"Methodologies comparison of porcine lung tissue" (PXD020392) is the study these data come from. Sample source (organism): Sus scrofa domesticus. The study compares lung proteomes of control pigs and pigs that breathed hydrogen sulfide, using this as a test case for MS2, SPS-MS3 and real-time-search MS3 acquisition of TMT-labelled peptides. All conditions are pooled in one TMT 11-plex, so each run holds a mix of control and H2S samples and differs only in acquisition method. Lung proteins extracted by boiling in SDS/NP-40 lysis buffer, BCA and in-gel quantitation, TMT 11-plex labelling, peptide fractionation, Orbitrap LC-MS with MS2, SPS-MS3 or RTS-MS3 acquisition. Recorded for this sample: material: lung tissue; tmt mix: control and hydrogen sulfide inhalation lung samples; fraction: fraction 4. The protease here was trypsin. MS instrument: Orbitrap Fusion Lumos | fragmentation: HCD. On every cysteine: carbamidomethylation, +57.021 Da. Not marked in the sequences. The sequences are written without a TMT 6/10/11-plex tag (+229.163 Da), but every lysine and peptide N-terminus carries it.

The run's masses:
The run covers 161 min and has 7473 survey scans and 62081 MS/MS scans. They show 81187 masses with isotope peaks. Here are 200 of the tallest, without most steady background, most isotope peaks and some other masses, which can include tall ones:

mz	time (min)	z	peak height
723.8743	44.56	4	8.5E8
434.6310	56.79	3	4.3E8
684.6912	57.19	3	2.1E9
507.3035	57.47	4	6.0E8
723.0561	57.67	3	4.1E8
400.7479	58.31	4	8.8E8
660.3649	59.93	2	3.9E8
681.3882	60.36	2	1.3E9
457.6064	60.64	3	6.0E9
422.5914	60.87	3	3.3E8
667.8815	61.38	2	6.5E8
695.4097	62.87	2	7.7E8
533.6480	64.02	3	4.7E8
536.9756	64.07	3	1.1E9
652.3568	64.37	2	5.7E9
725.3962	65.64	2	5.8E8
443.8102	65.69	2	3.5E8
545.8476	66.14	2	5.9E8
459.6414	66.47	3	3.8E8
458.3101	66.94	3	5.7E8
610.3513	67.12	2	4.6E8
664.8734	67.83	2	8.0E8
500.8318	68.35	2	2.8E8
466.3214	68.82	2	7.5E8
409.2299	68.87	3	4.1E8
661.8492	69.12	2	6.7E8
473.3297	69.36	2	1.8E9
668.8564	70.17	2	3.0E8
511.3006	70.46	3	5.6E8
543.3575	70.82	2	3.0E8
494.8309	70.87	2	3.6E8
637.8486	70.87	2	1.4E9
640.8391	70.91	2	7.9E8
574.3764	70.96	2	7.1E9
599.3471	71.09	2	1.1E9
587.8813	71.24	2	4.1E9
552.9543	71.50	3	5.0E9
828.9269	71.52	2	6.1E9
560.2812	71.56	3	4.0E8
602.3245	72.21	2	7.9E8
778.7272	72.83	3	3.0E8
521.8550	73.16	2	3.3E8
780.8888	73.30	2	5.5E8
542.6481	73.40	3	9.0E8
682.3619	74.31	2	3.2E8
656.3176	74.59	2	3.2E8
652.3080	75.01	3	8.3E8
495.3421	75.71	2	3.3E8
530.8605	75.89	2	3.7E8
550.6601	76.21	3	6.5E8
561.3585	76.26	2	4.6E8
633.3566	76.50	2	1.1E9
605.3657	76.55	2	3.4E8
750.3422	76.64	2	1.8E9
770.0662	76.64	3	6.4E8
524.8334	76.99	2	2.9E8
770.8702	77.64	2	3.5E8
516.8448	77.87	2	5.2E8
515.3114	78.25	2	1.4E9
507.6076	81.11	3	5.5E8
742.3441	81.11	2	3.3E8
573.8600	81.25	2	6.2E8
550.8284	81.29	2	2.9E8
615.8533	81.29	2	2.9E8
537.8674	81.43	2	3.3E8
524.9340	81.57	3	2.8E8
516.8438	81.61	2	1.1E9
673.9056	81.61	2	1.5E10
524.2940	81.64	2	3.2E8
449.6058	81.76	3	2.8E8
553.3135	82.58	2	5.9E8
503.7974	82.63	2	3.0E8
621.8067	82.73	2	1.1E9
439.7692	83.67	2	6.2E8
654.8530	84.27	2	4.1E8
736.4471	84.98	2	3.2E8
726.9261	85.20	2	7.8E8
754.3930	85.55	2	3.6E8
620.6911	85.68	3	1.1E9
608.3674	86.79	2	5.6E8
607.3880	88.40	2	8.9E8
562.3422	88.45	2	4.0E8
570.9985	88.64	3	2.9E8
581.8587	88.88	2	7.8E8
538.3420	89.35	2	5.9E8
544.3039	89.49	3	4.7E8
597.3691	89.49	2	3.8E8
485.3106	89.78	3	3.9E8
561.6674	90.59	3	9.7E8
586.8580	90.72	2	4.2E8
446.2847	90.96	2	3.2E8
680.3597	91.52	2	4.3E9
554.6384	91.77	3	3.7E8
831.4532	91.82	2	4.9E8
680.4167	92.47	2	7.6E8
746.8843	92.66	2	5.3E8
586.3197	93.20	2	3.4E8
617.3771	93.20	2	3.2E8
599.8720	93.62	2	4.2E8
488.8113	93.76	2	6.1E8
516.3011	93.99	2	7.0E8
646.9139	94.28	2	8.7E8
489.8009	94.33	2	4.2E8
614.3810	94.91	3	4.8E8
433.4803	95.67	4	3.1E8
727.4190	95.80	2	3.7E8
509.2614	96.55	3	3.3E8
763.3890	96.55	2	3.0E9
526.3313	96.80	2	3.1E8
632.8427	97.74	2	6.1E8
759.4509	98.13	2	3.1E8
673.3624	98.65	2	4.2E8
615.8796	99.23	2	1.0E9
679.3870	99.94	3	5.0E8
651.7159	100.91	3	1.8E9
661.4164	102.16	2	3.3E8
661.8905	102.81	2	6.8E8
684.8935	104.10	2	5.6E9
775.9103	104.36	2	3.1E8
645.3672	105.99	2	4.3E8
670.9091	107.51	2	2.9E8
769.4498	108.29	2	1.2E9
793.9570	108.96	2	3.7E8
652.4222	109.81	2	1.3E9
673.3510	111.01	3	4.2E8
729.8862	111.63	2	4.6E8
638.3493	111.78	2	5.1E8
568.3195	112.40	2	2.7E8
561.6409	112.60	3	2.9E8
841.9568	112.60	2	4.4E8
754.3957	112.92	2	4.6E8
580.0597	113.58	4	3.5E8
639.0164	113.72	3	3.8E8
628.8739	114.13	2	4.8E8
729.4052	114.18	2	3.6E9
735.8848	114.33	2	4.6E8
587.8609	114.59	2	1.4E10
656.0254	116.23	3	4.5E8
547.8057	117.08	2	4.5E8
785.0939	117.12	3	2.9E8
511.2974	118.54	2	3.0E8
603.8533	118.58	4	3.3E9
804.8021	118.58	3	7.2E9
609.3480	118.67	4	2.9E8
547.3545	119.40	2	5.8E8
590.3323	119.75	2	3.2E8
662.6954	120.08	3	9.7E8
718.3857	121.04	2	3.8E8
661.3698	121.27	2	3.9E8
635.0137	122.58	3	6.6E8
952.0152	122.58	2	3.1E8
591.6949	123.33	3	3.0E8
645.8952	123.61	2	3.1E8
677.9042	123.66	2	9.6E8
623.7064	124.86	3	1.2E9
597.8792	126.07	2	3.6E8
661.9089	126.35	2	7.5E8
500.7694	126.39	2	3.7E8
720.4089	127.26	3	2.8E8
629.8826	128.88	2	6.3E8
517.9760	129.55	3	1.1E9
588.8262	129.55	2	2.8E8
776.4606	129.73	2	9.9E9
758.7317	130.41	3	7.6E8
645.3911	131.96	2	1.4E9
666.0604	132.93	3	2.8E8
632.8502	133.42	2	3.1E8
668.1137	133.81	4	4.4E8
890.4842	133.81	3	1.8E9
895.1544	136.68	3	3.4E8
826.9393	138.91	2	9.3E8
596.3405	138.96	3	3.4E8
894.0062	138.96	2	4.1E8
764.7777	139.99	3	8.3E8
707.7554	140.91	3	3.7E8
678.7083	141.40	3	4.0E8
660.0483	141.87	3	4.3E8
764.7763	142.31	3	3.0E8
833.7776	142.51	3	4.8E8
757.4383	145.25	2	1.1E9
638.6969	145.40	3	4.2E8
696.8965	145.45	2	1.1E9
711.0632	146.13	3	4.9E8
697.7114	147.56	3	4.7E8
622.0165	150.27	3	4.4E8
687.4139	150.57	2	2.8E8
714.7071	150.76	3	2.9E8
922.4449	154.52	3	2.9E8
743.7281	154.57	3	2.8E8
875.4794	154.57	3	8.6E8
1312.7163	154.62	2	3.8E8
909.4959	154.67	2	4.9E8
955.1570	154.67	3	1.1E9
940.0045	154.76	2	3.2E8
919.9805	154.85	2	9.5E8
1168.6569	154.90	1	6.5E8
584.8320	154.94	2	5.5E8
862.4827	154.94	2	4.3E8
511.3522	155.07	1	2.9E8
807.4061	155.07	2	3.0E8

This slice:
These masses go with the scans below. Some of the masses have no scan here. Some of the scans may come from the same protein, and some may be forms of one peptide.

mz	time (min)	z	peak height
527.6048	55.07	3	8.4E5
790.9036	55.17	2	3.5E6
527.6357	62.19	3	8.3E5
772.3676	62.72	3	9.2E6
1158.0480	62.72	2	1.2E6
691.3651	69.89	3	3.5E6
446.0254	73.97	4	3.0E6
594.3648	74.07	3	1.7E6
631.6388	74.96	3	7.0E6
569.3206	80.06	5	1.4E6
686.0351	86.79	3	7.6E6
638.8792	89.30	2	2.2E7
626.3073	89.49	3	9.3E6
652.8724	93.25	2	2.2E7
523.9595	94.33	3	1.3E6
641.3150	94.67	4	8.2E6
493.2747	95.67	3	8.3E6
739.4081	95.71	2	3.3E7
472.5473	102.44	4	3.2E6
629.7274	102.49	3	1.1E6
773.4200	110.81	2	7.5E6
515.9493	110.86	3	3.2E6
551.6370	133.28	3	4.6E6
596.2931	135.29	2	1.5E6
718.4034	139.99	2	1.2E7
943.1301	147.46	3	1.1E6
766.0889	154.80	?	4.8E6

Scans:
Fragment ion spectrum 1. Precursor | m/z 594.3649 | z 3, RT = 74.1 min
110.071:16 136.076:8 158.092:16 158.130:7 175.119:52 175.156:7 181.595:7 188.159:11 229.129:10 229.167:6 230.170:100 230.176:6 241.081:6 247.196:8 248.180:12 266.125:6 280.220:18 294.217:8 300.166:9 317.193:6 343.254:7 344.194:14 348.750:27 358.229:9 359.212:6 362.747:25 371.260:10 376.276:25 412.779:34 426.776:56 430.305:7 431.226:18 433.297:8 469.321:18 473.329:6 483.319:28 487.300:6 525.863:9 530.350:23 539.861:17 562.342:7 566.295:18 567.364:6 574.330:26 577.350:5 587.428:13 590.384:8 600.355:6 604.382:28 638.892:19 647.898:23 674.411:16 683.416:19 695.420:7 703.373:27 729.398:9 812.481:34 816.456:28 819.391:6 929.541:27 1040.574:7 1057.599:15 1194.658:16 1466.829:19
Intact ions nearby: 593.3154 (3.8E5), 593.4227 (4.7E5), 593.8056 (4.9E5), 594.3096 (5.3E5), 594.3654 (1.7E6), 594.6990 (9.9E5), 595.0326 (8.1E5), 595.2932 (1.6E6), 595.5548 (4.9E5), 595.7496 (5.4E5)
Top candidate: KHQLLESAVAAR
Conf.: confident, 99%
Lower-ranked matches: none
Protein: Spectrin alpha chain, erythrocytic 1 (SPTA1, A0A8D1I5R7)
What each peak is: 230.17 -> cleaved tag, 426.78 -> b3 2+, 175.12 -> y1, 816.46 -> y8, 604.38 -> b6 2+, 483.32 -> b4 2+, 929.54 -> y9, 703.37 -> y7, 574.33 -> y6, 362.75 -> b2 2+, 647.90 -> b7 2+, 683.42 -> b8 2+, 638.89 -> b7-H2O 2+, 539.86 -> b5 2+, 1194.66 -> y11, 674.41 -> b8-H2O 2+, 158.09 -> y1-NH3, 110.07 -> immonium H, 1057.60 -> y10, 587.43 -> b1, 229.13 -> y2-NH3, 300.17 -> y3-NH3, 294.22 -> b1 2+, 1040.57 -> y10-NH3, 266.13 -> int. HQ, 487.30 -> y5, 317.19 -> y3

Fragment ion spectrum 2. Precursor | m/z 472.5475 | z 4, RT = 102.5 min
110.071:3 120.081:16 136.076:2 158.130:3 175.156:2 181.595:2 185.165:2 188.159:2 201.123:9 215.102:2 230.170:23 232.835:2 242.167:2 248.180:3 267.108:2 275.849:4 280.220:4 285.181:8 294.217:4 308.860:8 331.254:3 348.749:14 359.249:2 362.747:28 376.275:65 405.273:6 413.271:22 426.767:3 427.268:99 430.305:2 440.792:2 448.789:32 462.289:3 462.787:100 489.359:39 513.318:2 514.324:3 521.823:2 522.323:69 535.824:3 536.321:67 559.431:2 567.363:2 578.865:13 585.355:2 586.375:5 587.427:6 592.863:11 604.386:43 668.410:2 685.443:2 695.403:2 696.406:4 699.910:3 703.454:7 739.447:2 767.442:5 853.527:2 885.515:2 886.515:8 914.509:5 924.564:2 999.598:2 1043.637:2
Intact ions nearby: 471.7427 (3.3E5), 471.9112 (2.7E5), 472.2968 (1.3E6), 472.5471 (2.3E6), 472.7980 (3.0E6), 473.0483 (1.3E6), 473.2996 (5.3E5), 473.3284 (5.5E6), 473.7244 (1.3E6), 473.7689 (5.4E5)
Top candidate: KHEAFLVDLK
Conf.: confident, 99%
Lower-ranked matches: none
Protein: Spectrin alpha chain, erythrocytic 1 (SPTA1, A0A8D1I5R7)
What each peak is: 462.79 -> b4 2+, 427.27 -> b3 2+, 536.32 -> b5 2+, 376.28 -> y1, 604.39 -> y3, 489.36 -> y2, 362.75 -> b2 2+, 230.17 -> cleaved tag, 120.08 -> immonium F, 592.86 -> b6 2+, 308.86 -> b4 3+, 285.18 -> b3 3+, 703.45 -> y4, 587.43 -> b1, 586.38 -> y3-H2O, 294.22 -> b1 2+, 699.91 -> b8 2+, 110.07 -> immonium H, 359.25 -> y1-NH3, 685.44 -> y4-H2O, 924.56 -> b4, 215.10 -> int. VD, 853.53 -> b3, 559.43 -> a1, 242.17 -> b2 3+, 267.11 -> int. HE

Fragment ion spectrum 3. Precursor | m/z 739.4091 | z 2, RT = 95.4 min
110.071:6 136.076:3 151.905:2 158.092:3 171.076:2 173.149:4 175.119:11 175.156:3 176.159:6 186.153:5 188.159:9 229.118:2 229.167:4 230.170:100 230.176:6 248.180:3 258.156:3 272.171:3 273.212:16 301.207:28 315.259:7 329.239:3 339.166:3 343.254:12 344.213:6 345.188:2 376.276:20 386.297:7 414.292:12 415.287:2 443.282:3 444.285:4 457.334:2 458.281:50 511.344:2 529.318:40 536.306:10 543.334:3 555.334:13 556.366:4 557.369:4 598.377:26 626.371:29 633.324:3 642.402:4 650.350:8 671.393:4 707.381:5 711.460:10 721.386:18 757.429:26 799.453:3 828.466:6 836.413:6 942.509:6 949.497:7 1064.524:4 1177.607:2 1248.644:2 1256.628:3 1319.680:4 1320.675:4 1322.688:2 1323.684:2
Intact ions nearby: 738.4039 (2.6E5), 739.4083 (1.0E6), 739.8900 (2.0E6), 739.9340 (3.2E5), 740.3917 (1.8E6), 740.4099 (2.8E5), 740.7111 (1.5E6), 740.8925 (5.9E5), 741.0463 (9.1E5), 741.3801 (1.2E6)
Top candidate: ALDLDANCK
Conf.: confident, 99%
Lower-ranked matches: none
Protein: Stress-induced-phosphoprotein 1 (STIP1, A0A0B8RZ32)
What each peak is: 230.17 -> cleaved tag, 529.32 -> b3, 301.21 -> b1, 757.43 -> b5, 376.28 -> y1, 721.39 -> y4, 273.21 -> a1, 414.29 -> b2, 536.31 -> y2, 650.35 -> y3, 949.50 -> y6, 386.30 -> a2, 836.41 -> y5, 942.51 -> b7, 828.47 -> b6, 1064.52 -> y7, 642.40 -> b4, 633.32 -> y3-NH3, 1177.61 -> y8

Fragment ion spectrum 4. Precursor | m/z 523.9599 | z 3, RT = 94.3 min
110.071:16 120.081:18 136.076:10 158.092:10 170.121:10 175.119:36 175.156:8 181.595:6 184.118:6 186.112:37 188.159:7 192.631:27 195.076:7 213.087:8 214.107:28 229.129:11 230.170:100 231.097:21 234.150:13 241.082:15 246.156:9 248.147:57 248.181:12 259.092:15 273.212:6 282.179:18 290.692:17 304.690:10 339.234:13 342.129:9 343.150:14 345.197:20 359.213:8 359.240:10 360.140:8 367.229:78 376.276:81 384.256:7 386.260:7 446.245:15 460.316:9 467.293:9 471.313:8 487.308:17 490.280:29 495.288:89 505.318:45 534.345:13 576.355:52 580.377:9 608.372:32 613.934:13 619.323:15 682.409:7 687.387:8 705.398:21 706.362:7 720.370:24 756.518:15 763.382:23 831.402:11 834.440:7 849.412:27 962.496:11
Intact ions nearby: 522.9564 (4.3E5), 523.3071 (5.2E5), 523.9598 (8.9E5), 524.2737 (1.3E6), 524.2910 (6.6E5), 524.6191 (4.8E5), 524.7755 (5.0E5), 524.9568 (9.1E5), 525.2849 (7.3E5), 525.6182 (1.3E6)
Top candidate: HQLLETEMLAR
Conf.: confident, 99%
Lower-ranked matches: none
Protein: Spectrin alpha chain, erythrocytic 1 (SPTA1, A0A8D1I5R7)
What each peak is: 230.17 -> cleaved tag, 495.29 -> b2, 367.23 -> b1, 248.15 -> b2 2+, 175.12 -> y1, 608.37 -> b3, 490.28 -> y4, 849.41 -> y7, 720.37 -> y6, 110.07 -> immonium H, 619.32 -> y5, 339.23 -> a1, 962.50 -> y8, 831.40 -> y7-H2O, 229.13 -> y2-NH3, 158.09 -> y1-NH3, 304.69 -> b3 2+, 359.24 -> y3, 580.38 -> a3, 467.29 -> a2, 342.13 -> int. ETE-H2O, 246.16 -> y2, 360.14 -> int. ETE, 184.12 -> b1 2+

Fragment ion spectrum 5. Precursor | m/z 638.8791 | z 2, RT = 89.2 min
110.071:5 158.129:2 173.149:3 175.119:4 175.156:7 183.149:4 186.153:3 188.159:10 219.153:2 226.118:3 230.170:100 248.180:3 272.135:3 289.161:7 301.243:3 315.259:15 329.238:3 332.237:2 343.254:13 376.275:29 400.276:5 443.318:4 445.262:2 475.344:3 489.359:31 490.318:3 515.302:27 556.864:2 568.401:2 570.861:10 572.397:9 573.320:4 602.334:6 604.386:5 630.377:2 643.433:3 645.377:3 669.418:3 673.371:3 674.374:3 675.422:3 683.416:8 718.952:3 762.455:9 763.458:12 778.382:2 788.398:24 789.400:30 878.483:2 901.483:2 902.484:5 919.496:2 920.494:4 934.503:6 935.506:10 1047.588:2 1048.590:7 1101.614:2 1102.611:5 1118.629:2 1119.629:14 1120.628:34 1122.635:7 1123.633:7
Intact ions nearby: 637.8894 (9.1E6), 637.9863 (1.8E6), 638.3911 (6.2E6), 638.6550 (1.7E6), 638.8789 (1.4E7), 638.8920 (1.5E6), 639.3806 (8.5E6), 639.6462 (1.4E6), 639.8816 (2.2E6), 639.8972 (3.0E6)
Top candidate: LGDSADLK
Conf.: confident, 99%
Lower-ranked matches: none
Protein: Spectrin alpha chain, erythrocytic 1 (SPTA1, A0A8D1I5R7)
What each peak is: 230.17 -> cleaved tag, 489.36 -> y2, 376.28 -> y1, 515.30 -> b3, 788.40 -> b6, 315.26 -> a1, 343.25 -> b1, 762.46 -> y5, 602.33 -> b4, 934.50 -> y7, 604.39 -> y3, 400.28 -> b2, 673.37 -> b5, 645.38 -> a5, 675.42 -> y4, 901.48 -> b7

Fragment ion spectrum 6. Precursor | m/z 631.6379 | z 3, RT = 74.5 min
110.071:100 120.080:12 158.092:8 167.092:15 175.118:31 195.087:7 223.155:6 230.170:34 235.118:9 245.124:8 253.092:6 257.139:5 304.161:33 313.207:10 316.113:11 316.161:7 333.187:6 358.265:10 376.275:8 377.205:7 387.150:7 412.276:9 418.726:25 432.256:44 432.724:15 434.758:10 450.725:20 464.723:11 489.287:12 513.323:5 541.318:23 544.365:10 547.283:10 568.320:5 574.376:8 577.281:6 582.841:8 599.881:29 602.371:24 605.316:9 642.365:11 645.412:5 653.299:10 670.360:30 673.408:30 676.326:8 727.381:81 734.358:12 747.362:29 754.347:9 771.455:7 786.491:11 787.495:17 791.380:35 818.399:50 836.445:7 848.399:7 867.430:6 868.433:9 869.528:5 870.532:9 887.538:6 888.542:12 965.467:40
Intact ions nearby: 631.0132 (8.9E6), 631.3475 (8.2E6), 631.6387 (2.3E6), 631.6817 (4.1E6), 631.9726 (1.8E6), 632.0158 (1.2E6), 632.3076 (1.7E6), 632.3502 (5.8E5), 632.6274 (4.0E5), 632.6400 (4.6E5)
Top candidate: M[+15.9949]VEEGHFAAEDVASR
Conf.: confident, 99%
Lower-ranked matches: none
Protein: Spectrin alpha chain, erythrocytic 1 (SPTA1, A0A8D1I5R7)
What each peak is: 110.07 -> immonium H, 727.38 -> b5-CH4SO, 818.40 -> y8, 432.26 -> y4, 965.47 -> y9, 791.38 -> b5, 230.17 -> cleaved tag, 175.12 -> y1, 670.36 -> b4-CH4SO, 747.36 -> y7, 541.32 -> b3-CH4SO, 120.08 -> immonium F, 734.36 -> b4, 464.72 -> b6 2+, 316.11 -> int. EEG, 547.28 -> y5, 605.32 -> b3, 412.28 -> b2-CH4SO, 158.09 -> y1-NH3, 676.33 -> y6, 245.12 -> y2-NH3, 377.21 -> b1, 387.15 -> int. AAED, 316.16 -> y3-NH3, 333.19 -> y3
Probably mixed in: GTTLALTHITPHDER [z=3] - 304.16 -> y2, 489.29 -> b3, 602.37 -> b4, 653.30 -> y5, 673.41 -> b5, 754.35 -> y6, 786.49 -> b6, 867.43 -> y7, 887.54 -> b7

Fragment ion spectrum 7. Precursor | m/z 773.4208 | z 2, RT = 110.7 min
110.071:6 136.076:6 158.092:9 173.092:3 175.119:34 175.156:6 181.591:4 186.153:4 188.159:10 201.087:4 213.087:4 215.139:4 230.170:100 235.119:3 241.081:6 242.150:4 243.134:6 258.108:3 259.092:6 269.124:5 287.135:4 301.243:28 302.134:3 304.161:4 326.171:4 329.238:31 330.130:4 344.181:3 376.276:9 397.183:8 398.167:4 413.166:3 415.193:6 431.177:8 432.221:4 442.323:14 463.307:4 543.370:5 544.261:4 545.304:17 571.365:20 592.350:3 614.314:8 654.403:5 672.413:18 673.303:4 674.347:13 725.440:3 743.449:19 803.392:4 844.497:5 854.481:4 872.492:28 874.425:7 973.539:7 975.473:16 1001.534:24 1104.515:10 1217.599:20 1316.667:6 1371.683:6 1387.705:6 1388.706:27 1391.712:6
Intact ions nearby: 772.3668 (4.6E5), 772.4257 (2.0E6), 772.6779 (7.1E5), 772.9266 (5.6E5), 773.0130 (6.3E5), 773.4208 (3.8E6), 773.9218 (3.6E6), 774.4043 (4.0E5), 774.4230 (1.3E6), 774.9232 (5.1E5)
Top candidate: VLETAEEIQER
Conf.: confident, 99%
Lower-ranked matches: none
Protein: Spectrin alpha chain, erythrocytic 1 (SPTA1, A0A8D1I5R7)
What each peak is: 230.17 -> cleaved tag, 175.12 -> y1, 329.24 -> b1, 872.49 -> b6, 301.24 -> a1, 1001.53 -> b7, 571.37 -> b3, 1217.60 -> y10, 743.45 -> b5, 672.41 -> b4, 545.30 -> y4, 975.47 -> y8, 442.32 -> b2, 674.35 -> y5, 1104.52 -> y9, 158.09 -> y1-NH3, 431.18 -> int. ETAE, 973.54 -> a7, 874.43 -> y7, 241.08 -> int. EE-H2O, 259.09 -> int. EE, 415.19 -> y3-NH3, 243.13 -> int. LE, 844.50 -> a6, 654.40 -> b4-H2O, 543.37 -> a3, 201.09 -> int. AE, 242.15 -> int. IQ, 304.16 -> y2, 330.13 -> int. AEE, 215.14 -> int. LE-CO, 326.17 -> int. LET-H2O, 432.22 -> y3, 803.39 -> y6, 287.14 -> y2-NH3, 854.48 -> b6-H2O, 725.44 -> b5-H2O, 344.18 -> int. LET, 173.09 -> int. TA, 258.11 -> int. QE, 302.13 -> int. ETA

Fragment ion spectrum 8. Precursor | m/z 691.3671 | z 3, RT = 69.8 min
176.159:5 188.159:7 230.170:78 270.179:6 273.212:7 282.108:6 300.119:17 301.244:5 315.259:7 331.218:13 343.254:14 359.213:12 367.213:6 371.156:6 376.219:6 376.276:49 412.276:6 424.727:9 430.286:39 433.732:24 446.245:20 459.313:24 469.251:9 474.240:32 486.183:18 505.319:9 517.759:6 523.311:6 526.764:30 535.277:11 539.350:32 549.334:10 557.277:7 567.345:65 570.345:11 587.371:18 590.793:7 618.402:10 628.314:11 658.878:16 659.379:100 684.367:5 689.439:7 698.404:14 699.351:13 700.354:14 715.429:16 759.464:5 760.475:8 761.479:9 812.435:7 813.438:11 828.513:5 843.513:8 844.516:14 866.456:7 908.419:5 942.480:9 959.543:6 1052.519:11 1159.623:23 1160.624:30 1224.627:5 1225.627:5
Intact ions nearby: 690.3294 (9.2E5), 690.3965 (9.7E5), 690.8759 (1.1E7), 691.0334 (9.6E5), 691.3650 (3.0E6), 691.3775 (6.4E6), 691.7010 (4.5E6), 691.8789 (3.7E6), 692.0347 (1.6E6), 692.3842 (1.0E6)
Top candidate: LSHPSDADQIQQM[+15.9949]K
Conf.: confident, 99%
Lower-ranked matches: none
Protein: Spectrin alpha chain, erythrocytic 1 (SPTA1, A0A8D1I5R7)
What each peak is: 230.17 -> cleaved tag, 567.35 -> b3, 376.28 -> y1, 430.29 -> b2, 539.35 -> a3, 526.76 -> b8 2+, 433.73 -> b6 2+, 459.31 -> y2-CH4SO, 486.18 -> int. PSDAD, 587.37 -> y3-CH4SO, 300.12 -> int. PSD, 715.43 -> y4-CH4SO, 343.25 -> b1, 1052.52 -> b8, 549.33 -> b3-H2O, 424.73 -> b6-H2O 2+, 469.25 -> b7 2+, 590.79 -> b9 2+, 315.26 -> a1, 866.46 -> b6, 412.28 -> b2-H2O, 523.31 -> y2, 376.22 -> b5 2+, 367.21 -> b5-H2O 2+, 282.11 -> int. PSD-H2O, 517.76 -> b8-H2O 2+, 371.16 -> int. PSDA, 828.51 -> y5-CH4SO

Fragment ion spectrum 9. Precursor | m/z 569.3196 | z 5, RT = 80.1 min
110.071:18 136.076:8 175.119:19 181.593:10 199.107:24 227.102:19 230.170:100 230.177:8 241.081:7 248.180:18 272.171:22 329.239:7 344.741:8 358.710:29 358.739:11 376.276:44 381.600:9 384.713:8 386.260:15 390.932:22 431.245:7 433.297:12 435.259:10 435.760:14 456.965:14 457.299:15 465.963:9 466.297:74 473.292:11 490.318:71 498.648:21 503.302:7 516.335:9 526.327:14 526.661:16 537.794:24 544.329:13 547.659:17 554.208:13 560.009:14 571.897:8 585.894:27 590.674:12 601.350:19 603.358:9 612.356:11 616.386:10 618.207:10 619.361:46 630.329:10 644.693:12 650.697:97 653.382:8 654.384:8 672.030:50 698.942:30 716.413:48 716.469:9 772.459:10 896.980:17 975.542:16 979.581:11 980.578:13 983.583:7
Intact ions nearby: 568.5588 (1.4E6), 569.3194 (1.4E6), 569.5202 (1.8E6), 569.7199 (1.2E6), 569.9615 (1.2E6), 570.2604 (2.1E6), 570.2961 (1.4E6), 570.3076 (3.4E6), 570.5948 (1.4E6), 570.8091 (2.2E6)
Top candidate: KEPKPEPM[+15.9949]EEDLPENK
Conf.: confident, 99%
Lower-ranked matches: none
Protein: Stress-induced-phosphoprotein 1 (STIP1, A0A0B8RZ32)
What each peak is: 230.17 -> cleaved tag, 466.30 -> b6 3+, 490.32 -> y2, 672.03 -> b11 3+, 716.41 -> y4, 619.36 -> y3, 376.28 -> y1, 698.94 -> b6 2+, 358.71 -> y4 2+, 585.89 -> b4 2+, 199.11 -> int. EP-CO, 390.93 -> b4 3+, 498.65 -> b7 3+, 601.35 -> y3-H2O, 227.10 -> int. EP, 547.66 -> b8 3+, 590.67 -> b9 3+, 358.74 -> b2 2+, 473.29 -> y2-NH3, 618.21 -> int. PM[+15.9949]EED, 716.47 -> b2

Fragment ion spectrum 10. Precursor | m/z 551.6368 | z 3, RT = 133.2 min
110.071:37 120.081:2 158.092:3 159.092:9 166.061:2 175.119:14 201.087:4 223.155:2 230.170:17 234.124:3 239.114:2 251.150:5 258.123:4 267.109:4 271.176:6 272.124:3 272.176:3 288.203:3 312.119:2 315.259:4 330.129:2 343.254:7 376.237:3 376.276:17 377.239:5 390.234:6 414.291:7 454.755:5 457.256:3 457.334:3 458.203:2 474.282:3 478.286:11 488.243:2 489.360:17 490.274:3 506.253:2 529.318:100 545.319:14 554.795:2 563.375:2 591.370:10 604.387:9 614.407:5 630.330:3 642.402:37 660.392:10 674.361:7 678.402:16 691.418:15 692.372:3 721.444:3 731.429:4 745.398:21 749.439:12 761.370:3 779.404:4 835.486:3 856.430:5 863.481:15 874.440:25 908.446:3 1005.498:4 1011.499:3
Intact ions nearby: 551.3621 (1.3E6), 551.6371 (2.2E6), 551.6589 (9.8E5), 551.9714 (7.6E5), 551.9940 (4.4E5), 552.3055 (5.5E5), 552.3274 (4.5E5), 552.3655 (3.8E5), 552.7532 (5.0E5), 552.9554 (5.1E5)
Top candidate: LADLHEAEAWIR
Conf.: confident, 99%
Lower-ranked matches: none
Protein: Spectrin alpha chain, erythrocytic 1 (SPTA1, A0A8D1I5R7)
What each peak is: 529.32 -> b3, 642.40 -> b4, 110.07 -> immonium H, 874.44 -> y7, 745.40 -> y6, 230.17 -> cleaved tag, 175.12 -> y1, 545.32 -> y4, 159.09 -> immonium W, 674.36 -> y5, 343.25 -> b1, 414.29 -> b2, 390.23 -> b5 2+, 271.18 -> y2-NH3, 614.41 -> a4, 251.15 -> int. LH, 454.76 -> b6 2+, 856.43 -> y7-H2O, 201.09 -> int. EA, 258.12 -> int. AW, 315.26 -> a1, 267.11 -> int. HE, 272.12 -> int. AEA, 288.20 -> y2, 457.26 -> y3-NH3, 474.28 -> y3, 158.09 -> y1-NH3, 1011.50 -> y8, 490.27 -> b7 2+, 239.11 -> int. HE-CO, 223.16 -> int. LH-CO, 506.25 -> y8 2+, 458.20 -> int. AEAW, 330.13 -> int. EAE, 312.12 -> int. EAE-H2O, 554.80 -> b8 2+

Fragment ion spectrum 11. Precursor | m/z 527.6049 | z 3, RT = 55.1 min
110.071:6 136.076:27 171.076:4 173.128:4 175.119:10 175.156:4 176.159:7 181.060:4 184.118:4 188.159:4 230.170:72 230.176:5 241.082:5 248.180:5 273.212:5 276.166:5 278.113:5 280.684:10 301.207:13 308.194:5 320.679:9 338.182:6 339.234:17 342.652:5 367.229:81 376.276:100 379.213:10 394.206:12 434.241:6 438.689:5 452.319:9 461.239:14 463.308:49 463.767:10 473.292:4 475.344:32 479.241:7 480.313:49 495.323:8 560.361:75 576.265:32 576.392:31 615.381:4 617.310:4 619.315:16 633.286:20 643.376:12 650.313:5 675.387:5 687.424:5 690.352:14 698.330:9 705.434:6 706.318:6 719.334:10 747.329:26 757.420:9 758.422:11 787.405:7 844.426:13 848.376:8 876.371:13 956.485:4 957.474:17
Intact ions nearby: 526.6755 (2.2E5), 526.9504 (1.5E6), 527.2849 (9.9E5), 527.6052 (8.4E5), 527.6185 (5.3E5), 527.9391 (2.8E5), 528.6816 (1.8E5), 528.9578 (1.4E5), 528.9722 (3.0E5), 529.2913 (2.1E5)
Top candidate: ACDGNEETVK
Conf.: confident, 99%
Lower-ranked matches: none
Protein: Spectrin alpha chain, erythrocytic 1 (SPTA1, A0A8D1I5R7)
What each peak is: 376.28 -> y1, 230.17 -> cleaved tag, 475.34 -> y2, 576.27 -> b3, 576.39 -> y3, 747.33 -> b5, 633.29 -> b4, 461.24 -> b2, 301.21 -> b1, 876.37 -> b6, 719.33 -> a5, 848.38 -> a6, 705.43 -> y4, 687.42 -> y4-H2O, 273.21 -> a1
Probably mixed in: HIYNM[+15.9949]DPSK [z=3] - 463.31 -> y2, 480.31 -> b2, 560.36 -> y3, 643.38 -> b3, 675.39 -> y4, 757.42 -> b4

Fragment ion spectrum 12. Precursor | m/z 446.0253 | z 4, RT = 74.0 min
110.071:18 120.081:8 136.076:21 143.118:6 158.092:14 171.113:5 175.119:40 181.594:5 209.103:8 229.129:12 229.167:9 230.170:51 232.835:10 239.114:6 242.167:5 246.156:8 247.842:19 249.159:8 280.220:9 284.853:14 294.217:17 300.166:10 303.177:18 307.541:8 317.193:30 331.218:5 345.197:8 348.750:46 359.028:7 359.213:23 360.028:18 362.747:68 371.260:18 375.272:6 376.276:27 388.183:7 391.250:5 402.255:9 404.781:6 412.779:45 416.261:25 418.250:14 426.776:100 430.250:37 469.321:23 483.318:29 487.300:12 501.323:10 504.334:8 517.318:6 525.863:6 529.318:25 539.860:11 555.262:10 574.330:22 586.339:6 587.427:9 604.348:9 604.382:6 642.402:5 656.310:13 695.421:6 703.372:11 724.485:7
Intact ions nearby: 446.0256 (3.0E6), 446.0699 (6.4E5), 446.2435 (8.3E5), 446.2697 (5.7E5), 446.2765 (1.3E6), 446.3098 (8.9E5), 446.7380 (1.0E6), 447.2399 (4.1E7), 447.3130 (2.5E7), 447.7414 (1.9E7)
Same neutral mass as scan 1, at another charge and at about the same time. Recurring here: that scan's b4 2+, b5 2+, b6 2+, y1, y3, y5, y6 and y7.
Top candidate: KHQLLESAVAAR
Conf.: confident, 99%
Lower-ranked matches: none
Protein: Spectrin alpha chain, erythrocytic 1 (SPTA1, A0A8D1I5R7)
What each peak is: 426.78 -> b3 2+, 362.75 -> b2 2+, 230.17 -> cleaved tag, 175.12 -> y1, 317.19 -> y3, 483.32 -> b4 2+, 416.26 -> y4, 574.33 -> y6, 110.07 -> immonium H, 294.22 -> b1 2+, 158.09 -> y1-NH3, 284.85 -> b3 3+, 487.30 -> y5, 229.13 -> y2-NH3, 703.37 -> y7, 539.86 -> b5 2+, 300.17 -> y3-NH3, 587.43 -> b1, 246.16 -> y2, 724.49 -> b2, 604.38 -> b6 2+, 143.12 -> int. AV-CO, 242.17 -> b2 3+, 171.11 -> int. AV

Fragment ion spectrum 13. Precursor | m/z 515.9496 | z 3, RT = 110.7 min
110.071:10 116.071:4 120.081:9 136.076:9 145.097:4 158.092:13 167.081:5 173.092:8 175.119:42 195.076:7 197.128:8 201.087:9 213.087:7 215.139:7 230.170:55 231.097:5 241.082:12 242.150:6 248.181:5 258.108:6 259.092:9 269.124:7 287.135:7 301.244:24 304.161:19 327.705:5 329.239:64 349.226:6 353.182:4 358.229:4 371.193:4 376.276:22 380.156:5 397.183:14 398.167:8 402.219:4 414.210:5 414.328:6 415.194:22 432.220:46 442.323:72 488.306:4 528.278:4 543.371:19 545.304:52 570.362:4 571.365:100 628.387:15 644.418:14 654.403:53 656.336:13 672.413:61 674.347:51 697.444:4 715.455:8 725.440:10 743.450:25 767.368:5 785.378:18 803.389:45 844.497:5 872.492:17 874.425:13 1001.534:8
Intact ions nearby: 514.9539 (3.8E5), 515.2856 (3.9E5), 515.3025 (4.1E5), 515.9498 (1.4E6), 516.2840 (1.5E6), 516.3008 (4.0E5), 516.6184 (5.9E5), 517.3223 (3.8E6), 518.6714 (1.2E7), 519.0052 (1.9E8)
Same neutral mass as scan 7, at another charge and at about the same time. Shared peaks include that scan's b7, y1, y2, y3, y4, y5, y6 and y7.
Top candidate: VLETAEEIQER
Conf.: confident, 99%
Lower-ranked matches: none
Protein: Spectrin alpha chain, erythrocytic 1 (SPTA1, A0A8D1I5R7)
What each peak is: 571.37 -> b3, 442.32 -> b2, 329.24 -> b1, 672.41 -> b4, 230.17 -> cleaved tag, 654.40 -> b4-H2O, 545.30 -> y4, 674.35 -> y5, 432.22 -> y3, 803.39 -> y6, 175.12 -> y1, 743.45 -> b5, 301.24 -> a1, 415.19 -> y3-NH3, 304.16 -> y2, 543.37 -> a3, 785.38 -> y6-H2O, 872.49 -> b6, 644.42 -> a4, 874.43 -> y7, 158.09 -> y1-NH3, 656.34 -> y5-H2O, 241.08 -> int. EE-H2O, 725.44 -> b5-H2O, 259.09 -> int. EE, 201.09 -> int. AE, 715.46 -> a5, 173.09 -> int. TA, 1001.53 -> b7, 287.14 -> y2-NH3, 213.09 -> int. ET-H2O, 242.15 -> int. IQ, 258.11 -> int. QE, 414.33 -> a2, 844.50 -> a6, 231.10 -> int. ET, 414.21 -> y3-H2O, 371.19 -> int. EIQ, 145.10 -> int. TA-CO, 528.28 -> y4-NH3, 353.18 -> int. EIQ-H2O

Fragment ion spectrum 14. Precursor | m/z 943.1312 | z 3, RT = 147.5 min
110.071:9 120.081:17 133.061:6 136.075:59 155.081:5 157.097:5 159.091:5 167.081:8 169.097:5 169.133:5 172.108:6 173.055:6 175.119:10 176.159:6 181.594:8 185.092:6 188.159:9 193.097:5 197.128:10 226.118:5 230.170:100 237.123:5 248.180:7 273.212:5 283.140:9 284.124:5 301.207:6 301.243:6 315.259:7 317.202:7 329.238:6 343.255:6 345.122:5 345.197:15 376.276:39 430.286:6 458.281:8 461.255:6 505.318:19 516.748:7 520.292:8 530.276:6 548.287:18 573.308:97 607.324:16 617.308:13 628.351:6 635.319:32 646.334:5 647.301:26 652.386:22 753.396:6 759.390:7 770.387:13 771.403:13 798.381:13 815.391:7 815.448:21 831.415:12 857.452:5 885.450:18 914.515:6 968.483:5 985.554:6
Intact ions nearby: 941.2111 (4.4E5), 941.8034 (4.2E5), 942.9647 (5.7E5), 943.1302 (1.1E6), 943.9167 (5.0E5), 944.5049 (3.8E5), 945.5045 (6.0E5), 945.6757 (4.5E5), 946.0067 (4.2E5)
Top candidate: DLDPTNM[+15.9949]TYMTNQAAVYFEK picked at isotope +1
Conf.: probable, 90%
Lower-ranked matches: DLDPTNMTYM[+15.9949]TNQAAVYFEK picked at isotope +1 - unlikely, 5%
Protein: Stress-induced-phosphoprotein 1 (STIP1, A0A0B8RZ32)
What each peak is under the best match: 230.17 -> cleaved tag, 573.31 -> b3, 136.08 -> immonium Y, 376.28 -> y1, 652.39 -> y3, 815.45 -> y4, 505.32 -> y2, 885.45 -> b6, 120.08 -> immonium F, 345.20 -> b1, 771.40 -> b5, 458.28 -> b2, 317.20 -> a1, 914.52 -> y5, 985.55 -> y6, 430.29 -> a2, 753.40 -> b5-H2O, 857.45 -> a6, 968.48 -> b7-CH4SO

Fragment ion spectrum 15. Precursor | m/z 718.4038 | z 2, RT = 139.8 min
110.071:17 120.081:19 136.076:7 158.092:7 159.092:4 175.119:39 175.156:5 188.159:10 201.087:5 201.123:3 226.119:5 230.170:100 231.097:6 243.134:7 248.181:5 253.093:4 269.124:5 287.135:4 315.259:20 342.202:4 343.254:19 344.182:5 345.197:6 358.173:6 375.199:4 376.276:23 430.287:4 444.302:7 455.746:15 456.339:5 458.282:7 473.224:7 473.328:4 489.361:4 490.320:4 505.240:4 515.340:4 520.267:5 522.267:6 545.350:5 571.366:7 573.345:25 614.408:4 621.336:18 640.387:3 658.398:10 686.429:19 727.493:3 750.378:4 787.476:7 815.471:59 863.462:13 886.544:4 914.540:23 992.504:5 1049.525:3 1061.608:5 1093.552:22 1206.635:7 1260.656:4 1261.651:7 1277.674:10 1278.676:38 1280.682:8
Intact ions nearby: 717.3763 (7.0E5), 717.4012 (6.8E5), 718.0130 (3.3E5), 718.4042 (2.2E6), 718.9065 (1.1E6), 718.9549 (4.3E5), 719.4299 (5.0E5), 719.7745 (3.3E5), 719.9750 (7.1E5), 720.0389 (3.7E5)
Top candidate: ITELEVFAER
Conf.: confident, 99%
Lower-ranked matches: none
Protein: a variant or close relative of Spectrin alpha chain, erythrocytic 1 (SPTA1, A0A8D1I5R7)
What each peak is: 230.17 -> cleaved tag, 815.47 -> b5, 175.12 -> y1, 573.35 -> b3, 914.54 -> b6, 1093.55 -> y9, 315.26 -> a1, 686.43 -> b4, 120.08 -> immonium F, 343.25 -> b1, 621.34 -> y5, 863.46 -> y7, 473.22 -> int. TELE, 158.09 -> y1-NH3, 243.13 -> int. EL, 787.48 -> a5, 444.30 -> b2, 231.10 -> int. TE, 522.27 -> y4, 358.17 -> y3-NH3, 1061.61 -> b7, 344.18 -> int. TEL, 545.35 -> a3, 992.50 -> y8, 201.09 -> int. AE, 287.14 -> y2-NH3, 505.24 -> y4-NH3, 750.38 -> y6, 375.20 -> y3, 886.54 -> a6, 342.20 -> int. LEV

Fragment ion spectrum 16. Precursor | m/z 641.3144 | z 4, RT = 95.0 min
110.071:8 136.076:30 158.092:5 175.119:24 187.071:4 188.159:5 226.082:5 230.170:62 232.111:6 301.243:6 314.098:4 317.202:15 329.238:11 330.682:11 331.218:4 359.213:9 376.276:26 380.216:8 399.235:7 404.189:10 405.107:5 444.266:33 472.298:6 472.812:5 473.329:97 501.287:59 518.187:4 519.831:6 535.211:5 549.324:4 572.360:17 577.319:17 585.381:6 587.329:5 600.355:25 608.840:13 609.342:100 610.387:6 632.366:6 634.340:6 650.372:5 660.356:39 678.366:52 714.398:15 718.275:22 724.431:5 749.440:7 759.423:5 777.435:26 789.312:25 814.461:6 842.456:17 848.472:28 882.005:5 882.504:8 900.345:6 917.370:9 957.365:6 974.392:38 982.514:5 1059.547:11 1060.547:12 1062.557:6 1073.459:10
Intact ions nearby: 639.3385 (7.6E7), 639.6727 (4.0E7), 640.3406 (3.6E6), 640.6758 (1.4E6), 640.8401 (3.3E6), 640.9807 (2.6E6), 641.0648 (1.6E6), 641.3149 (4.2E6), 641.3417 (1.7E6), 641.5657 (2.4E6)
Top candidate: VN[+0.9840]GVNQYADECVEENHPK picked at isotope +1
Conf.: possible, 45%
Lower-ranked matches: none
Protein: Spectrin alpha chain, erythrocytic 1 (SPTA1, A0A8D1I5R7), if the peptide is right
What each peak is: 473.33 -> y2, 230.17 -> cleaved tag, 501.29 -> b3, 444.27 -> b2, 136.08 -> immonium Y, 376.28 -> y1, 600.36 -> b4, 842.46 -> b6, 572.36 -> a4, 714.40 -> b5, 329.24 -> b1, 110.07 -> immonium H, 301.24 -> a1, 610.39 -> y3, 814.46 -> a6, 982.51 -> y6, 405.11 -> int. DEC, 724.43 -> y4

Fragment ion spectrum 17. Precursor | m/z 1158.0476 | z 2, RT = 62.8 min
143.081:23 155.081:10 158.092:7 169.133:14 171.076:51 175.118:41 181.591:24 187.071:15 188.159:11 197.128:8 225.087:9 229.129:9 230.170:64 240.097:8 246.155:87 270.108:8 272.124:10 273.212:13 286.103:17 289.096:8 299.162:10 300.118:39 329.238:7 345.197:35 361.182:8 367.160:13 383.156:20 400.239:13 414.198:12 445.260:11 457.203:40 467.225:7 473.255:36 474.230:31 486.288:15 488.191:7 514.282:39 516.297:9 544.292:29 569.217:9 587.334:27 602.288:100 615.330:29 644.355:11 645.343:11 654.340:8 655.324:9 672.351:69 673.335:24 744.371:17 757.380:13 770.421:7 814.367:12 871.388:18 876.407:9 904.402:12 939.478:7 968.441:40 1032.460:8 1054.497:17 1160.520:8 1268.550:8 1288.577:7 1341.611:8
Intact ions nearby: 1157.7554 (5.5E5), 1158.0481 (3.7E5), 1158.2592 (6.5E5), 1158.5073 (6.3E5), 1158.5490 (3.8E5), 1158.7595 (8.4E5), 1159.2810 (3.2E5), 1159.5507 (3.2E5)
Top candidate: DQAEACQQQQAAPVEADAR
Conf.: confident, 99%
Lower-ranked matches: none
Protein: Spectrin alpha chain, erythrocytic 1 (SPTA1, A0A8D1I5R7)
What each peak is: 246.16 -> y2, 230.17 -> cleaved tag, 175.12 -> y1, 473.26 -> b2, 345.20 -> b1, 544.29 -> b3, 673.34 -> b4, 744.37 -> b5, 757.38 -> y7, 904.40 -> b6, 645.34 -> a4, 445.26 -> a2, 272.12 -> int. AEA, 229.13 -> y2-NH3, 876.41 -> a6, 516.30 -> a3, 655.32 -> b4-H2O, 1160.52 -> b8, 1032.46 -> b7, 361.18 -> y3, 1288.58 -> b9, 158.09 -> y1-NH3, 488.19 -> int. ACQQ

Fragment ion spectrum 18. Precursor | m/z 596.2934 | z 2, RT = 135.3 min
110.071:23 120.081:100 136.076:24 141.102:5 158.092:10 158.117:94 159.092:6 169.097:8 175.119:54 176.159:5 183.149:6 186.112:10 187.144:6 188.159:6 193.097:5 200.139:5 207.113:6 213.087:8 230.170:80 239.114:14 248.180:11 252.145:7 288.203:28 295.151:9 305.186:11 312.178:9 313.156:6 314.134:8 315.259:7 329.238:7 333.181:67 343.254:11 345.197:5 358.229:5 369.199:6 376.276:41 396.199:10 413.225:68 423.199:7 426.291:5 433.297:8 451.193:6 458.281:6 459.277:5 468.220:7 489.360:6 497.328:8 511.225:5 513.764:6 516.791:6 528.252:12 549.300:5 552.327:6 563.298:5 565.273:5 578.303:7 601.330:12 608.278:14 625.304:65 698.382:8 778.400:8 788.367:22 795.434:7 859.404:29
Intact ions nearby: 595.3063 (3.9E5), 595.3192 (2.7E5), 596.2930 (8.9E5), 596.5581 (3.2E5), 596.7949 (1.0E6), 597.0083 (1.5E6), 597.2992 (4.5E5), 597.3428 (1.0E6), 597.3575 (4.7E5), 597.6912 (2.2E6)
Top candidate: unidentified

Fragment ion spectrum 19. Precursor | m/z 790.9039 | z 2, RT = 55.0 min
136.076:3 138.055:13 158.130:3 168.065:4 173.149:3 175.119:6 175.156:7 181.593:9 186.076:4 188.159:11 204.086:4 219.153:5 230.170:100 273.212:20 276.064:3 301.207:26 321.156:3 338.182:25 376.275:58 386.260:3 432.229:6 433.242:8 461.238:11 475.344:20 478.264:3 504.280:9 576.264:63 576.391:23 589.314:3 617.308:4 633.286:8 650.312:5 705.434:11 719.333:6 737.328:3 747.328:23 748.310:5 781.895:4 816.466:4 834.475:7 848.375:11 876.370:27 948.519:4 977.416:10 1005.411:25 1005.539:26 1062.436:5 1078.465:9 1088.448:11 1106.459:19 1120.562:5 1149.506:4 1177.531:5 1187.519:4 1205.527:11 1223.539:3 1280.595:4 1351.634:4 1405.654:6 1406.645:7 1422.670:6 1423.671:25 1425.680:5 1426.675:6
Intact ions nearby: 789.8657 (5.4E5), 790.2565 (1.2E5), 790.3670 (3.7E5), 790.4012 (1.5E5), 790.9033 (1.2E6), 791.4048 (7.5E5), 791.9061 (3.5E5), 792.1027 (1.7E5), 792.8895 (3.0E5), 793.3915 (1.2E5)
Same neutral mass as scan 11, at another charge and at about the same time. The peaks in common include scan 11's b3, b4, b5, b6, y1, y2, y3 and y4.
Top candidate: ACDGNEETVK
Conf.: confident, 99%
Lower-ranked matches: none
Protein: Spectrin alpha chain, erythrocytic 1 (SPTA1, A0A8D1I5R7)
What each peak is: 230.17 -> cleaved tag, 576.26 -> b3, 376.28 -> y1, 876.37 -> b6, 1005.54 -> y7, 301.21 -> b1, 1005.41 -> b7, 747.33 -> b5, 576.39 -> y3, 273.21 -> a1, 475.34 -> y2, 1106.46 -> b8, 705.43 -> y4, 848.38 -> a6, 1205.53 -> b9, 1088.45 -> b8-H2O, 461.24 -> b2, 977.42 -> a7, 1078.47 -> a8, 633.29 -> b4, 433.24 -> a2, 834.48 -> y5, 719.33 -> a5, 1177.53 -> a9, 1120.56 -> y8, 1280.60 -> y9, 816.47 -> y5-H2O, 948.52 -> y6, 781.90 -> p-H2O 2+, 1187.52 -> b9-H2O, 276.06 -> int. CD

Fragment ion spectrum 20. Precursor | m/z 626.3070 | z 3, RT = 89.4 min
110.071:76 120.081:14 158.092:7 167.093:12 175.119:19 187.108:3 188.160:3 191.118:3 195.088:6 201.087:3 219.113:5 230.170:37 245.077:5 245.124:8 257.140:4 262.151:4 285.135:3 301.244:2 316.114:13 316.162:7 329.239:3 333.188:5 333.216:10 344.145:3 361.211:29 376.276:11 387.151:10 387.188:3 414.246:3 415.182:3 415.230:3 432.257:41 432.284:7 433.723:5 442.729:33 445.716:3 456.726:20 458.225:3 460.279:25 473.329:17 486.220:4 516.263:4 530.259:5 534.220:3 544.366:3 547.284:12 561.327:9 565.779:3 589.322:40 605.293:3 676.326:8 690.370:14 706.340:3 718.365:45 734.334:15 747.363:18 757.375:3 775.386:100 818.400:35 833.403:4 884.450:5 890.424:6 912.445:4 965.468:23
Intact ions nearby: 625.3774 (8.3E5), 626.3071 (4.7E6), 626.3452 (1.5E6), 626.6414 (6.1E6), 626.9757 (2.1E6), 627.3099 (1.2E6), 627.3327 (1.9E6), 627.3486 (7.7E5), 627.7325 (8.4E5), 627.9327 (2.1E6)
Compared with scan 6, the neutral mass is about 15.99 Da lighter. Recurring here: scan 6's y1, y3, y4, y5, y6, y7, y8 and y9. Shifted by that mass, divided by the ion's charge: that scan's b1 to 361.21, b3 to 589.32, b4 to 718.37, b5 to 775.39, b6 2+ to 456.73.
Top candidate: MVEEGHFAAEDVASR
Conf.: confident, 99%
Lower-ranked matches: none
Protein: Spectrin alpha chain, erythrocytic 1 (SPTA1, A0A8D1I5R7)
What each peak is: 775.39 -> b5, 110.07 -> immonium H, 718.37 -> b4, 432.26 -> y4, 589.32 -> b3, 230.17 -> cleaved tag, 818.40 -> y8, 361.21 -> b1, 460.28 -> b2, 965.47 -> y9, 456.73 -> b6 2+, 175.12 -> y1, 747.36 -> y7, 690.37 -> a4, 120.08 -> immonium F, 316.11 -> int. EEG, 547.28 -> y5, 167.09 -> int. GH-CO, 333.22 -> a1, 387.15 -> int. AAED, 561.33 -> a3, 676.33 -> y6, 245.12 -> y2-NH3, 158.09 -> y1-NH3, 316.16 -> y3-NH3, 432.28 -> a2, 195.09 -> int. GH, 245.08 -> int. ED, 333.19 -> y3, 530.26 -> b7 2+, 884.45 -> a6, 219.11 -> int. FA, 257.14 -> int. HF-CO, 262.15 -> y2, 912.45 -> b6, 191.12 -> int. FA-CO, 565.78 -> b8 2+, 757.38 -> b5-H2O, 201.09 -> int. AE, 285.14 -> int. HF, 415.18 -> int. VEEG, 344.15 -> int. EDV, 414.25 -> y4-H2O, 415.23 -> y4-NH3
Probably mixed in: CTGGEVGATSALAPK [z=3] - 376.28 -> y1, 473.33 -> y2, 544.37 -> y3, 605.29 -> b4, 734.33 -> b5, 833.40 -> b6, 890.42 -> b7

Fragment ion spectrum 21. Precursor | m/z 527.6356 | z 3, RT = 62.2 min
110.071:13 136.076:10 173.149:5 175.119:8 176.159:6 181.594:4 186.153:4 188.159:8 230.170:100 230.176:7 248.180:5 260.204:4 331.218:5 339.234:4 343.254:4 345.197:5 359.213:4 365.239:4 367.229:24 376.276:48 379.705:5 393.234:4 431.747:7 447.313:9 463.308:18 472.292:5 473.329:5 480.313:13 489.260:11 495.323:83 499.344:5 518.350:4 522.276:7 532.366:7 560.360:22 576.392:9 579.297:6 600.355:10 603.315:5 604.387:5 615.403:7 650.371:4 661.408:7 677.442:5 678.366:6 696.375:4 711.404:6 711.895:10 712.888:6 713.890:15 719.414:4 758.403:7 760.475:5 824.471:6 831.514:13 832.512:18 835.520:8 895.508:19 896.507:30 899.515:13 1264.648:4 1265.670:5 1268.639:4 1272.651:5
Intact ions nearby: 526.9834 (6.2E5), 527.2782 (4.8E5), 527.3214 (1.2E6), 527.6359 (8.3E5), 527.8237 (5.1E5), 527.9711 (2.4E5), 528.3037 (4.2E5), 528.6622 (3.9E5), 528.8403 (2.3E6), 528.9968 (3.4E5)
Top candidate: KCDDLDK
Conf.: probable, 85%
Lower-ranked matches: none
Protein: a variant or close relative of Spectrin alpha chain, erythrocytic 1 (SPTA1, A0A8D1I5R7)
What each peak is: 230.17 -> cleaved tag, 376.28 -> y1, 489.26 -> b4 2+, 431.75 -> b3 2+, 603.32 -> b6 2+, 604.39 -> y3, 719.41 -> y4

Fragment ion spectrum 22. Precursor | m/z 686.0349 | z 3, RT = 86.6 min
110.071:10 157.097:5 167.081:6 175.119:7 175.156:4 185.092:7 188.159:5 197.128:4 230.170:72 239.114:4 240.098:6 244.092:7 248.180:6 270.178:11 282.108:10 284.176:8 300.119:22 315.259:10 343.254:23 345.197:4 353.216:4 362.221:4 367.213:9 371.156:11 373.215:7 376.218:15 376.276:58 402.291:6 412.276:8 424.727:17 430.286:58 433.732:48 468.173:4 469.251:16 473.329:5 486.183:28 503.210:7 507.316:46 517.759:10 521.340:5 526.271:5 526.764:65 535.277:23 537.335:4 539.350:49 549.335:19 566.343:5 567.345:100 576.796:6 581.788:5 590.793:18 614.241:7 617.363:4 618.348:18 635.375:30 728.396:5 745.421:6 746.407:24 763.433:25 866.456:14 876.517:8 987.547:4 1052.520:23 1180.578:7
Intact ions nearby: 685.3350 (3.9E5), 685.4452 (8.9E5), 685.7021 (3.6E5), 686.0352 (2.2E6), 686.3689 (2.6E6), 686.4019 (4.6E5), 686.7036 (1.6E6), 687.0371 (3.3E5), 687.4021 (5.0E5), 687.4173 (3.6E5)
Relative to scan 8, the neutral mass is about 16.00 Da lighter. The peaks in common include scan 8's b5 2+, b6, b6 2+, b7 2+, b8, b8 2+, b9 2+ and y1. Shifted by that mass: scan 8's y2 to 507.32.
Top candidate: LSHPSDADQIQQMK
Conf.: confident, 99%
Lower-ranked matches: none
Protein: Spectrin alpha chain, erythrocytic 1 (SPTA1, A0A8D1I5R7)
What each peak is: 567.35 -> b3, 230.17 -> cleaved tag, 526.76 -> b8 2+, 376.28 -> y1, 430.29 -> b2, 539.35 -> a3, 433.73 -> b6 2+, 507.32 -> y2, 635.38 -> y3, 486.18 -> int. PSDAD, 763.43 -> y4, 746.41 -> y4-NH3, 1052.52 -> b8, 343.25 -> b1, 300.12 -> int. PSD, 549.34 -> b3-H2O, 590.79 -> b9 2+, 618.35 -> y3-NH3, 424.73 -> b6-H2O 2+, 469.25 -> b7 2+, 376.22 -> b5 2+, 866.46 -> b6, 371.16 -> int. PSDA, 110.07 -> immonium H, 315.26 -> a1, 517.76 -> b8-H2O 2+, 282.11 -> int. PSD-H2O, 367.21 -> b5-H2O 2+, 876.52 -> y5, 284.18 -> b3 2+, 412.28 -> b2-H2O, 614.24 -> int. PSDADQ, 185.09 -> int. PS, 244.09 -> int. DQ, 1180.58 -> b9, 745.42 -> y4-H2O, 402.29 -> a2, 167.08 -> int. PS-H2O, 157.10 -> int. PS-CO, 581.79 -> b9-H2O 2+, 617.36 -> y3-H2O, 987.55 -> y6-NH3

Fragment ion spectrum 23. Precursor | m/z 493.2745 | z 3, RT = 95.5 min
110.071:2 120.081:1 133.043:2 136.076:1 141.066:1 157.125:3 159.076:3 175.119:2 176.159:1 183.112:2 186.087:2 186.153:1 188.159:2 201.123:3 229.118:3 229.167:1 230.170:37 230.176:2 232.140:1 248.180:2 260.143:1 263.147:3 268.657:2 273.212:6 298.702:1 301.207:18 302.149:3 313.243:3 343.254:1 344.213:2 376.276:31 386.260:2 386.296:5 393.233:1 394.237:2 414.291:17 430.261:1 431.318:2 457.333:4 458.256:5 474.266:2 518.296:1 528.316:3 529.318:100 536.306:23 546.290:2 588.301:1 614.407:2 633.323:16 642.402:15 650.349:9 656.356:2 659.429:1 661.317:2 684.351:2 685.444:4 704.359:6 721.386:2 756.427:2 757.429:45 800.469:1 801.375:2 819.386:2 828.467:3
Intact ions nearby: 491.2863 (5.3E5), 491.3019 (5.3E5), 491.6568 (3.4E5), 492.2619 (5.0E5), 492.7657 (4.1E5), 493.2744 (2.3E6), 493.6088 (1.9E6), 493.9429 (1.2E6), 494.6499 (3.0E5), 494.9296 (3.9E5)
The same neutral mass as scan 3, in a different charge state and at about the same time. The peaks in common include scan 3's b3, b4, b5, b6, y1, y2, y3 and y4.
Top candidate: ALDLDANCK
Conf.: confident, 99%
Lower-ranked matches: none
Protein: Stress-induced-phosphoprotein 1 (STIP1, A0A0B8RZ32)
What each peak is: 529.32 -> b3, 757.43 -> b5, 230.17 -> cleaved tag, 376.28 -> y1, 536.31 -> y2, 301.21 -> b1, 414.29 -> b2, 633.32 -> y3-NH3, 642.40 -> b4, 650.35 -> y3, 273.21 -> a1, 704.36 -> y4-NH3, 386.30 -> a2, 828.47 -> b6, 201.12 -> int. LD-CO, 229.12 -> int. LD, 614.41 -> a4, 819.39 -> y5-NH3, 133.04 -> immonium C(cam), 268.66 -> y2 2+, 721.39 -> y4, 186.09 -> int. AN, 260.14 -> y2-NH3 2+, 518.30 -> y2-H2O, 800.47 -> a6

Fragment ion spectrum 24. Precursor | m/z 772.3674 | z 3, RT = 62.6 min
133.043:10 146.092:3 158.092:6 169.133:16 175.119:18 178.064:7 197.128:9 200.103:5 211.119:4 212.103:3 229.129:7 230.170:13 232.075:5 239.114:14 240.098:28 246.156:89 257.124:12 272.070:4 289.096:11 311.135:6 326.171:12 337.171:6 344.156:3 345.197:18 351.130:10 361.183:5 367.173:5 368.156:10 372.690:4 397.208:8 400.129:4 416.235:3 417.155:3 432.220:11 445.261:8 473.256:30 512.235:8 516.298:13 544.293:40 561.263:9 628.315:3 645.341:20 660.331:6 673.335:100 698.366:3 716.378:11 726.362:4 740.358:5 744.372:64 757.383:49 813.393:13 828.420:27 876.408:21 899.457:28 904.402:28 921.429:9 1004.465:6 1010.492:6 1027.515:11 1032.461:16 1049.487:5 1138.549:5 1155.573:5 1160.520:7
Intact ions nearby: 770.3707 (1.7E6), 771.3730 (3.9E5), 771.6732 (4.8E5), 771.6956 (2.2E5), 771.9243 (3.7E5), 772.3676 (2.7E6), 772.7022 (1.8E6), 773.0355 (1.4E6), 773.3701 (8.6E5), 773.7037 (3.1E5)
Same neutral mass as scan 17, at another charge and at about the same time. The peaks in common include that scan's b5, b6, b7, b8, y1, y2, y3 and y7.
Top candidate: DQAEACQQQQAAPVEADAR
Conf.: confident, 99%
Lower-ranked matches: none
Protein: Spectrin alpha chain, erythrocytic 1 (SPTA1, A0A8D1I5R7)
What each peak is: 673.34 -> b4, 246.16 -> y2, 744.37 -> b5, 757.38 -> y7, 544.29 -> b3, 473.26 -> b2, 899.46 -> y9, 904.40 -> b6, 828.42 -> y8, 876.41 -> a6, 645.34 -> a4, 175.12 -> y1, 345.20 -> b1, 1032.46 -> b7, 169.13 -> int. PV-CO, 516.30 -> a3, 230.17 -> cleaved tag, 257.12 -> int. QQ, 326.17 -> int. PVE, 289.10 -> int. CQ, 716.38 -> a5, 432.22 -> y4, 1027.52 -> y10, 133.04 -> immonium C(cam), 561.26 -> y5, 197.13 -> int. PV, 512.24 -> int. PVEAD, 397.21 -> int. APVE, 445.26 -> a2, 1160.52 -> b8, 229.13 -> y2-NH3, 1004.47 -> a7, 660.33 -> y6, 1010.49 -> y10-NH3, 158.09 -> y1-NH3, 1155.57 -> y11, 232.08 -> int. AC, 740.36 -> y7-NH3, 200.10 -> int. QA, 361.18 -> y3, 1138.55 -> y11-NH3, 726.36 -> b5-H2O, 417.16 -> int. CQQ, 344.16 -> y3-NH3

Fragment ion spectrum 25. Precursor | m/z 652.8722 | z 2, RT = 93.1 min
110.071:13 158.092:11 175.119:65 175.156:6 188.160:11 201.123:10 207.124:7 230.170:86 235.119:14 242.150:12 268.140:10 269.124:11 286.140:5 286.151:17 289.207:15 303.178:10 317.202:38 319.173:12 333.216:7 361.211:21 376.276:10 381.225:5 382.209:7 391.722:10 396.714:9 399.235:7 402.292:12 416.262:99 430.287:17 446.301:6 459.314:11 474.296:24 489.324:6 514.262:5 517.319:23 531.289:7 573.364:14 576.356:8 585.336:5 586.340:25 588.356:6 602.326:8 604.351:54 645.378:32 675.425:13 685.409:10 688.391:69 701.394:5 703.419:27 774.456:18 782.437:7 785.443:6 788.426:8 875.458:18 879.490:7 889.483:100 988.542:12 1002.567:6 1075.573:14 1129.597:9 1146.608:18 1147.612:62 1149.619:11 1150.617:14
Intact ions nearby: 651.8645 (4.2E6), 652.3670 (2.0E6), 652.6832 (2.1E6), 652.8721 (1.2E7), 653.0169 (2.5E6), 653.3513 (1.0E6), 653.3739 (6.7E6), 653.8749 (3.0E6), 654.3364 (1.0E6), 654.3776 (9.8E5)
Top candidate: SLSSVADLQR
Conf.: confident, 99%
Lower-ranked matches: none
Protein: Spectrin alpha chain, erythrocytic 1 (SPTA1, A0A8D1I5R7)
What each peak is: 889.48 -> b7, 416.26 -> y3, 230.17 -> cleaved tag, 175.12 -> y1, 604.35 -> b4, 317.20 -> b1, 703.42 -> b5, 586.34 -> b4-H2O, 517.32 -> b3, 875.46 -> y8, 774.46 -> b6, 286.15 -> y2-NH3, 430.29 -> b2, 289.21 -> a1, 675.43 -> a5, 242.15 -> int. LQ, 988.54 -> y9, 402.29 -> a2, 158.09 -> y1-NH3, 303.18 -> y2, 201.12 -> int. LS, 685.41 -> b5-H2O, 788.43 -> y7, 576.36 -> a4, 602.33 -> y5, 399.24 -> y3-NH3, 531.29 -> y4, 1002.57 -> b8, 489.32 -> a3, 514.26 -> y4-NH3, 701.39 -> y6, 286.14 -> int. VAD

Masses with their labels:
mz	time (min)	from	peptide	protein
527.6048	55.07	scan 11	ACDGNEETVK	SPTA1
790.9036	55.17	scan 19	ACDGNEETVK	SPTA1
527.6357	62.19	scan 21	KCDDLDK	a variant or close relative of SPTA1
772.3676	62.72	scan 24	DQAEACQQQQAAPVEADAR	SPTA1
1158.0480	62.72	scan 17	DQAEACQQQQAAPVEADAR	SPTA1
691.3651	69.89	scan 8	LSHPSDADQIQQM[+15.9949]K	SPTA1
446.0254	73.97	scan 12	KHQLLESAVAAR	SPTA1
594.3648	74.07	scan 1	KHQLLESAVAAR	SPTA1
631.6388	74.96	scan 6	M[+15.9949]VEEGHFAAEDVASR	SPTA1
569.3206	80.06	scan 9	KEPKPEPM[+15.9949]EEDLPENK	STIP1
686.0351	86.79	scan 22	LSHPSDADQIQQMK	SPTA1
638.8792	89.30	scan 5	LGDSADLK	SPTA1
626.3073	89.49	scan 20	MVEEGHFAAEDVASR	SPTA1
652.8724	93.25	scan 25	SLSSVADLQR	SPTA1
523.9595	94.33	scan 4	HQLLETEMLAR	SPTA1
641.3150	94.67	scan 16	VN[+0.9840]GVNQYADECVEENHPK picked at isotope +1 (only a guess)	SPTA1, if the peptide is right
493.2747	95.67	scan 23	ALDLDANCK	STIP1
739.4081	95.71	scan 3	ALDLDANCK	STIP1
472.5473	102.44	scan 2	KHEAFLVDLK	SPTA1
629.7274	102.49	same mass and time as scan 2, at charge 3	KHEAFLVDLK	SPTA1
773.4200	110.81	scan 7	VLETAEEIQER	SPTA1
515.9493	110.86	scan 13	VLETAEEIQER	SPTA1
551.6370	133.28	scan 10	LADLHEAEAWIR	SPTA1
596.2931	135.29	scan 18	unknown	-
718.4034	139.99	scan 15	ITELEVFAER	a variant or close relative of SPTA1
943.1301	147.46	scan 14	DLDPTNM[+15.9949]TYMTNQAAVYFEK picked at isotope +1 (site uncertain)	STIP1
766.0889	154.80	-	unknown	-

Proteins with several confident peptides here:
- Scans 1, 2, 4, 5, 6, 7, 8, 10, 11, 12, 13, 15, 17, 19, 20, 21, 22, 24 and 25: 13 peptides of Spectrin alpha chain, erythrocytic 1 (SPTA1, A0A8D1I5R7) or of its close relatives. Scan 16 may belong here too.
- Scans 3, 9, 14 and 23: 3 peptides of Stress-induced-phosphoprotein 1 (STIP1, A0A0B8RZ32). These scans cover residues 207-222, 253-272 and 454-462 of its 543 residues.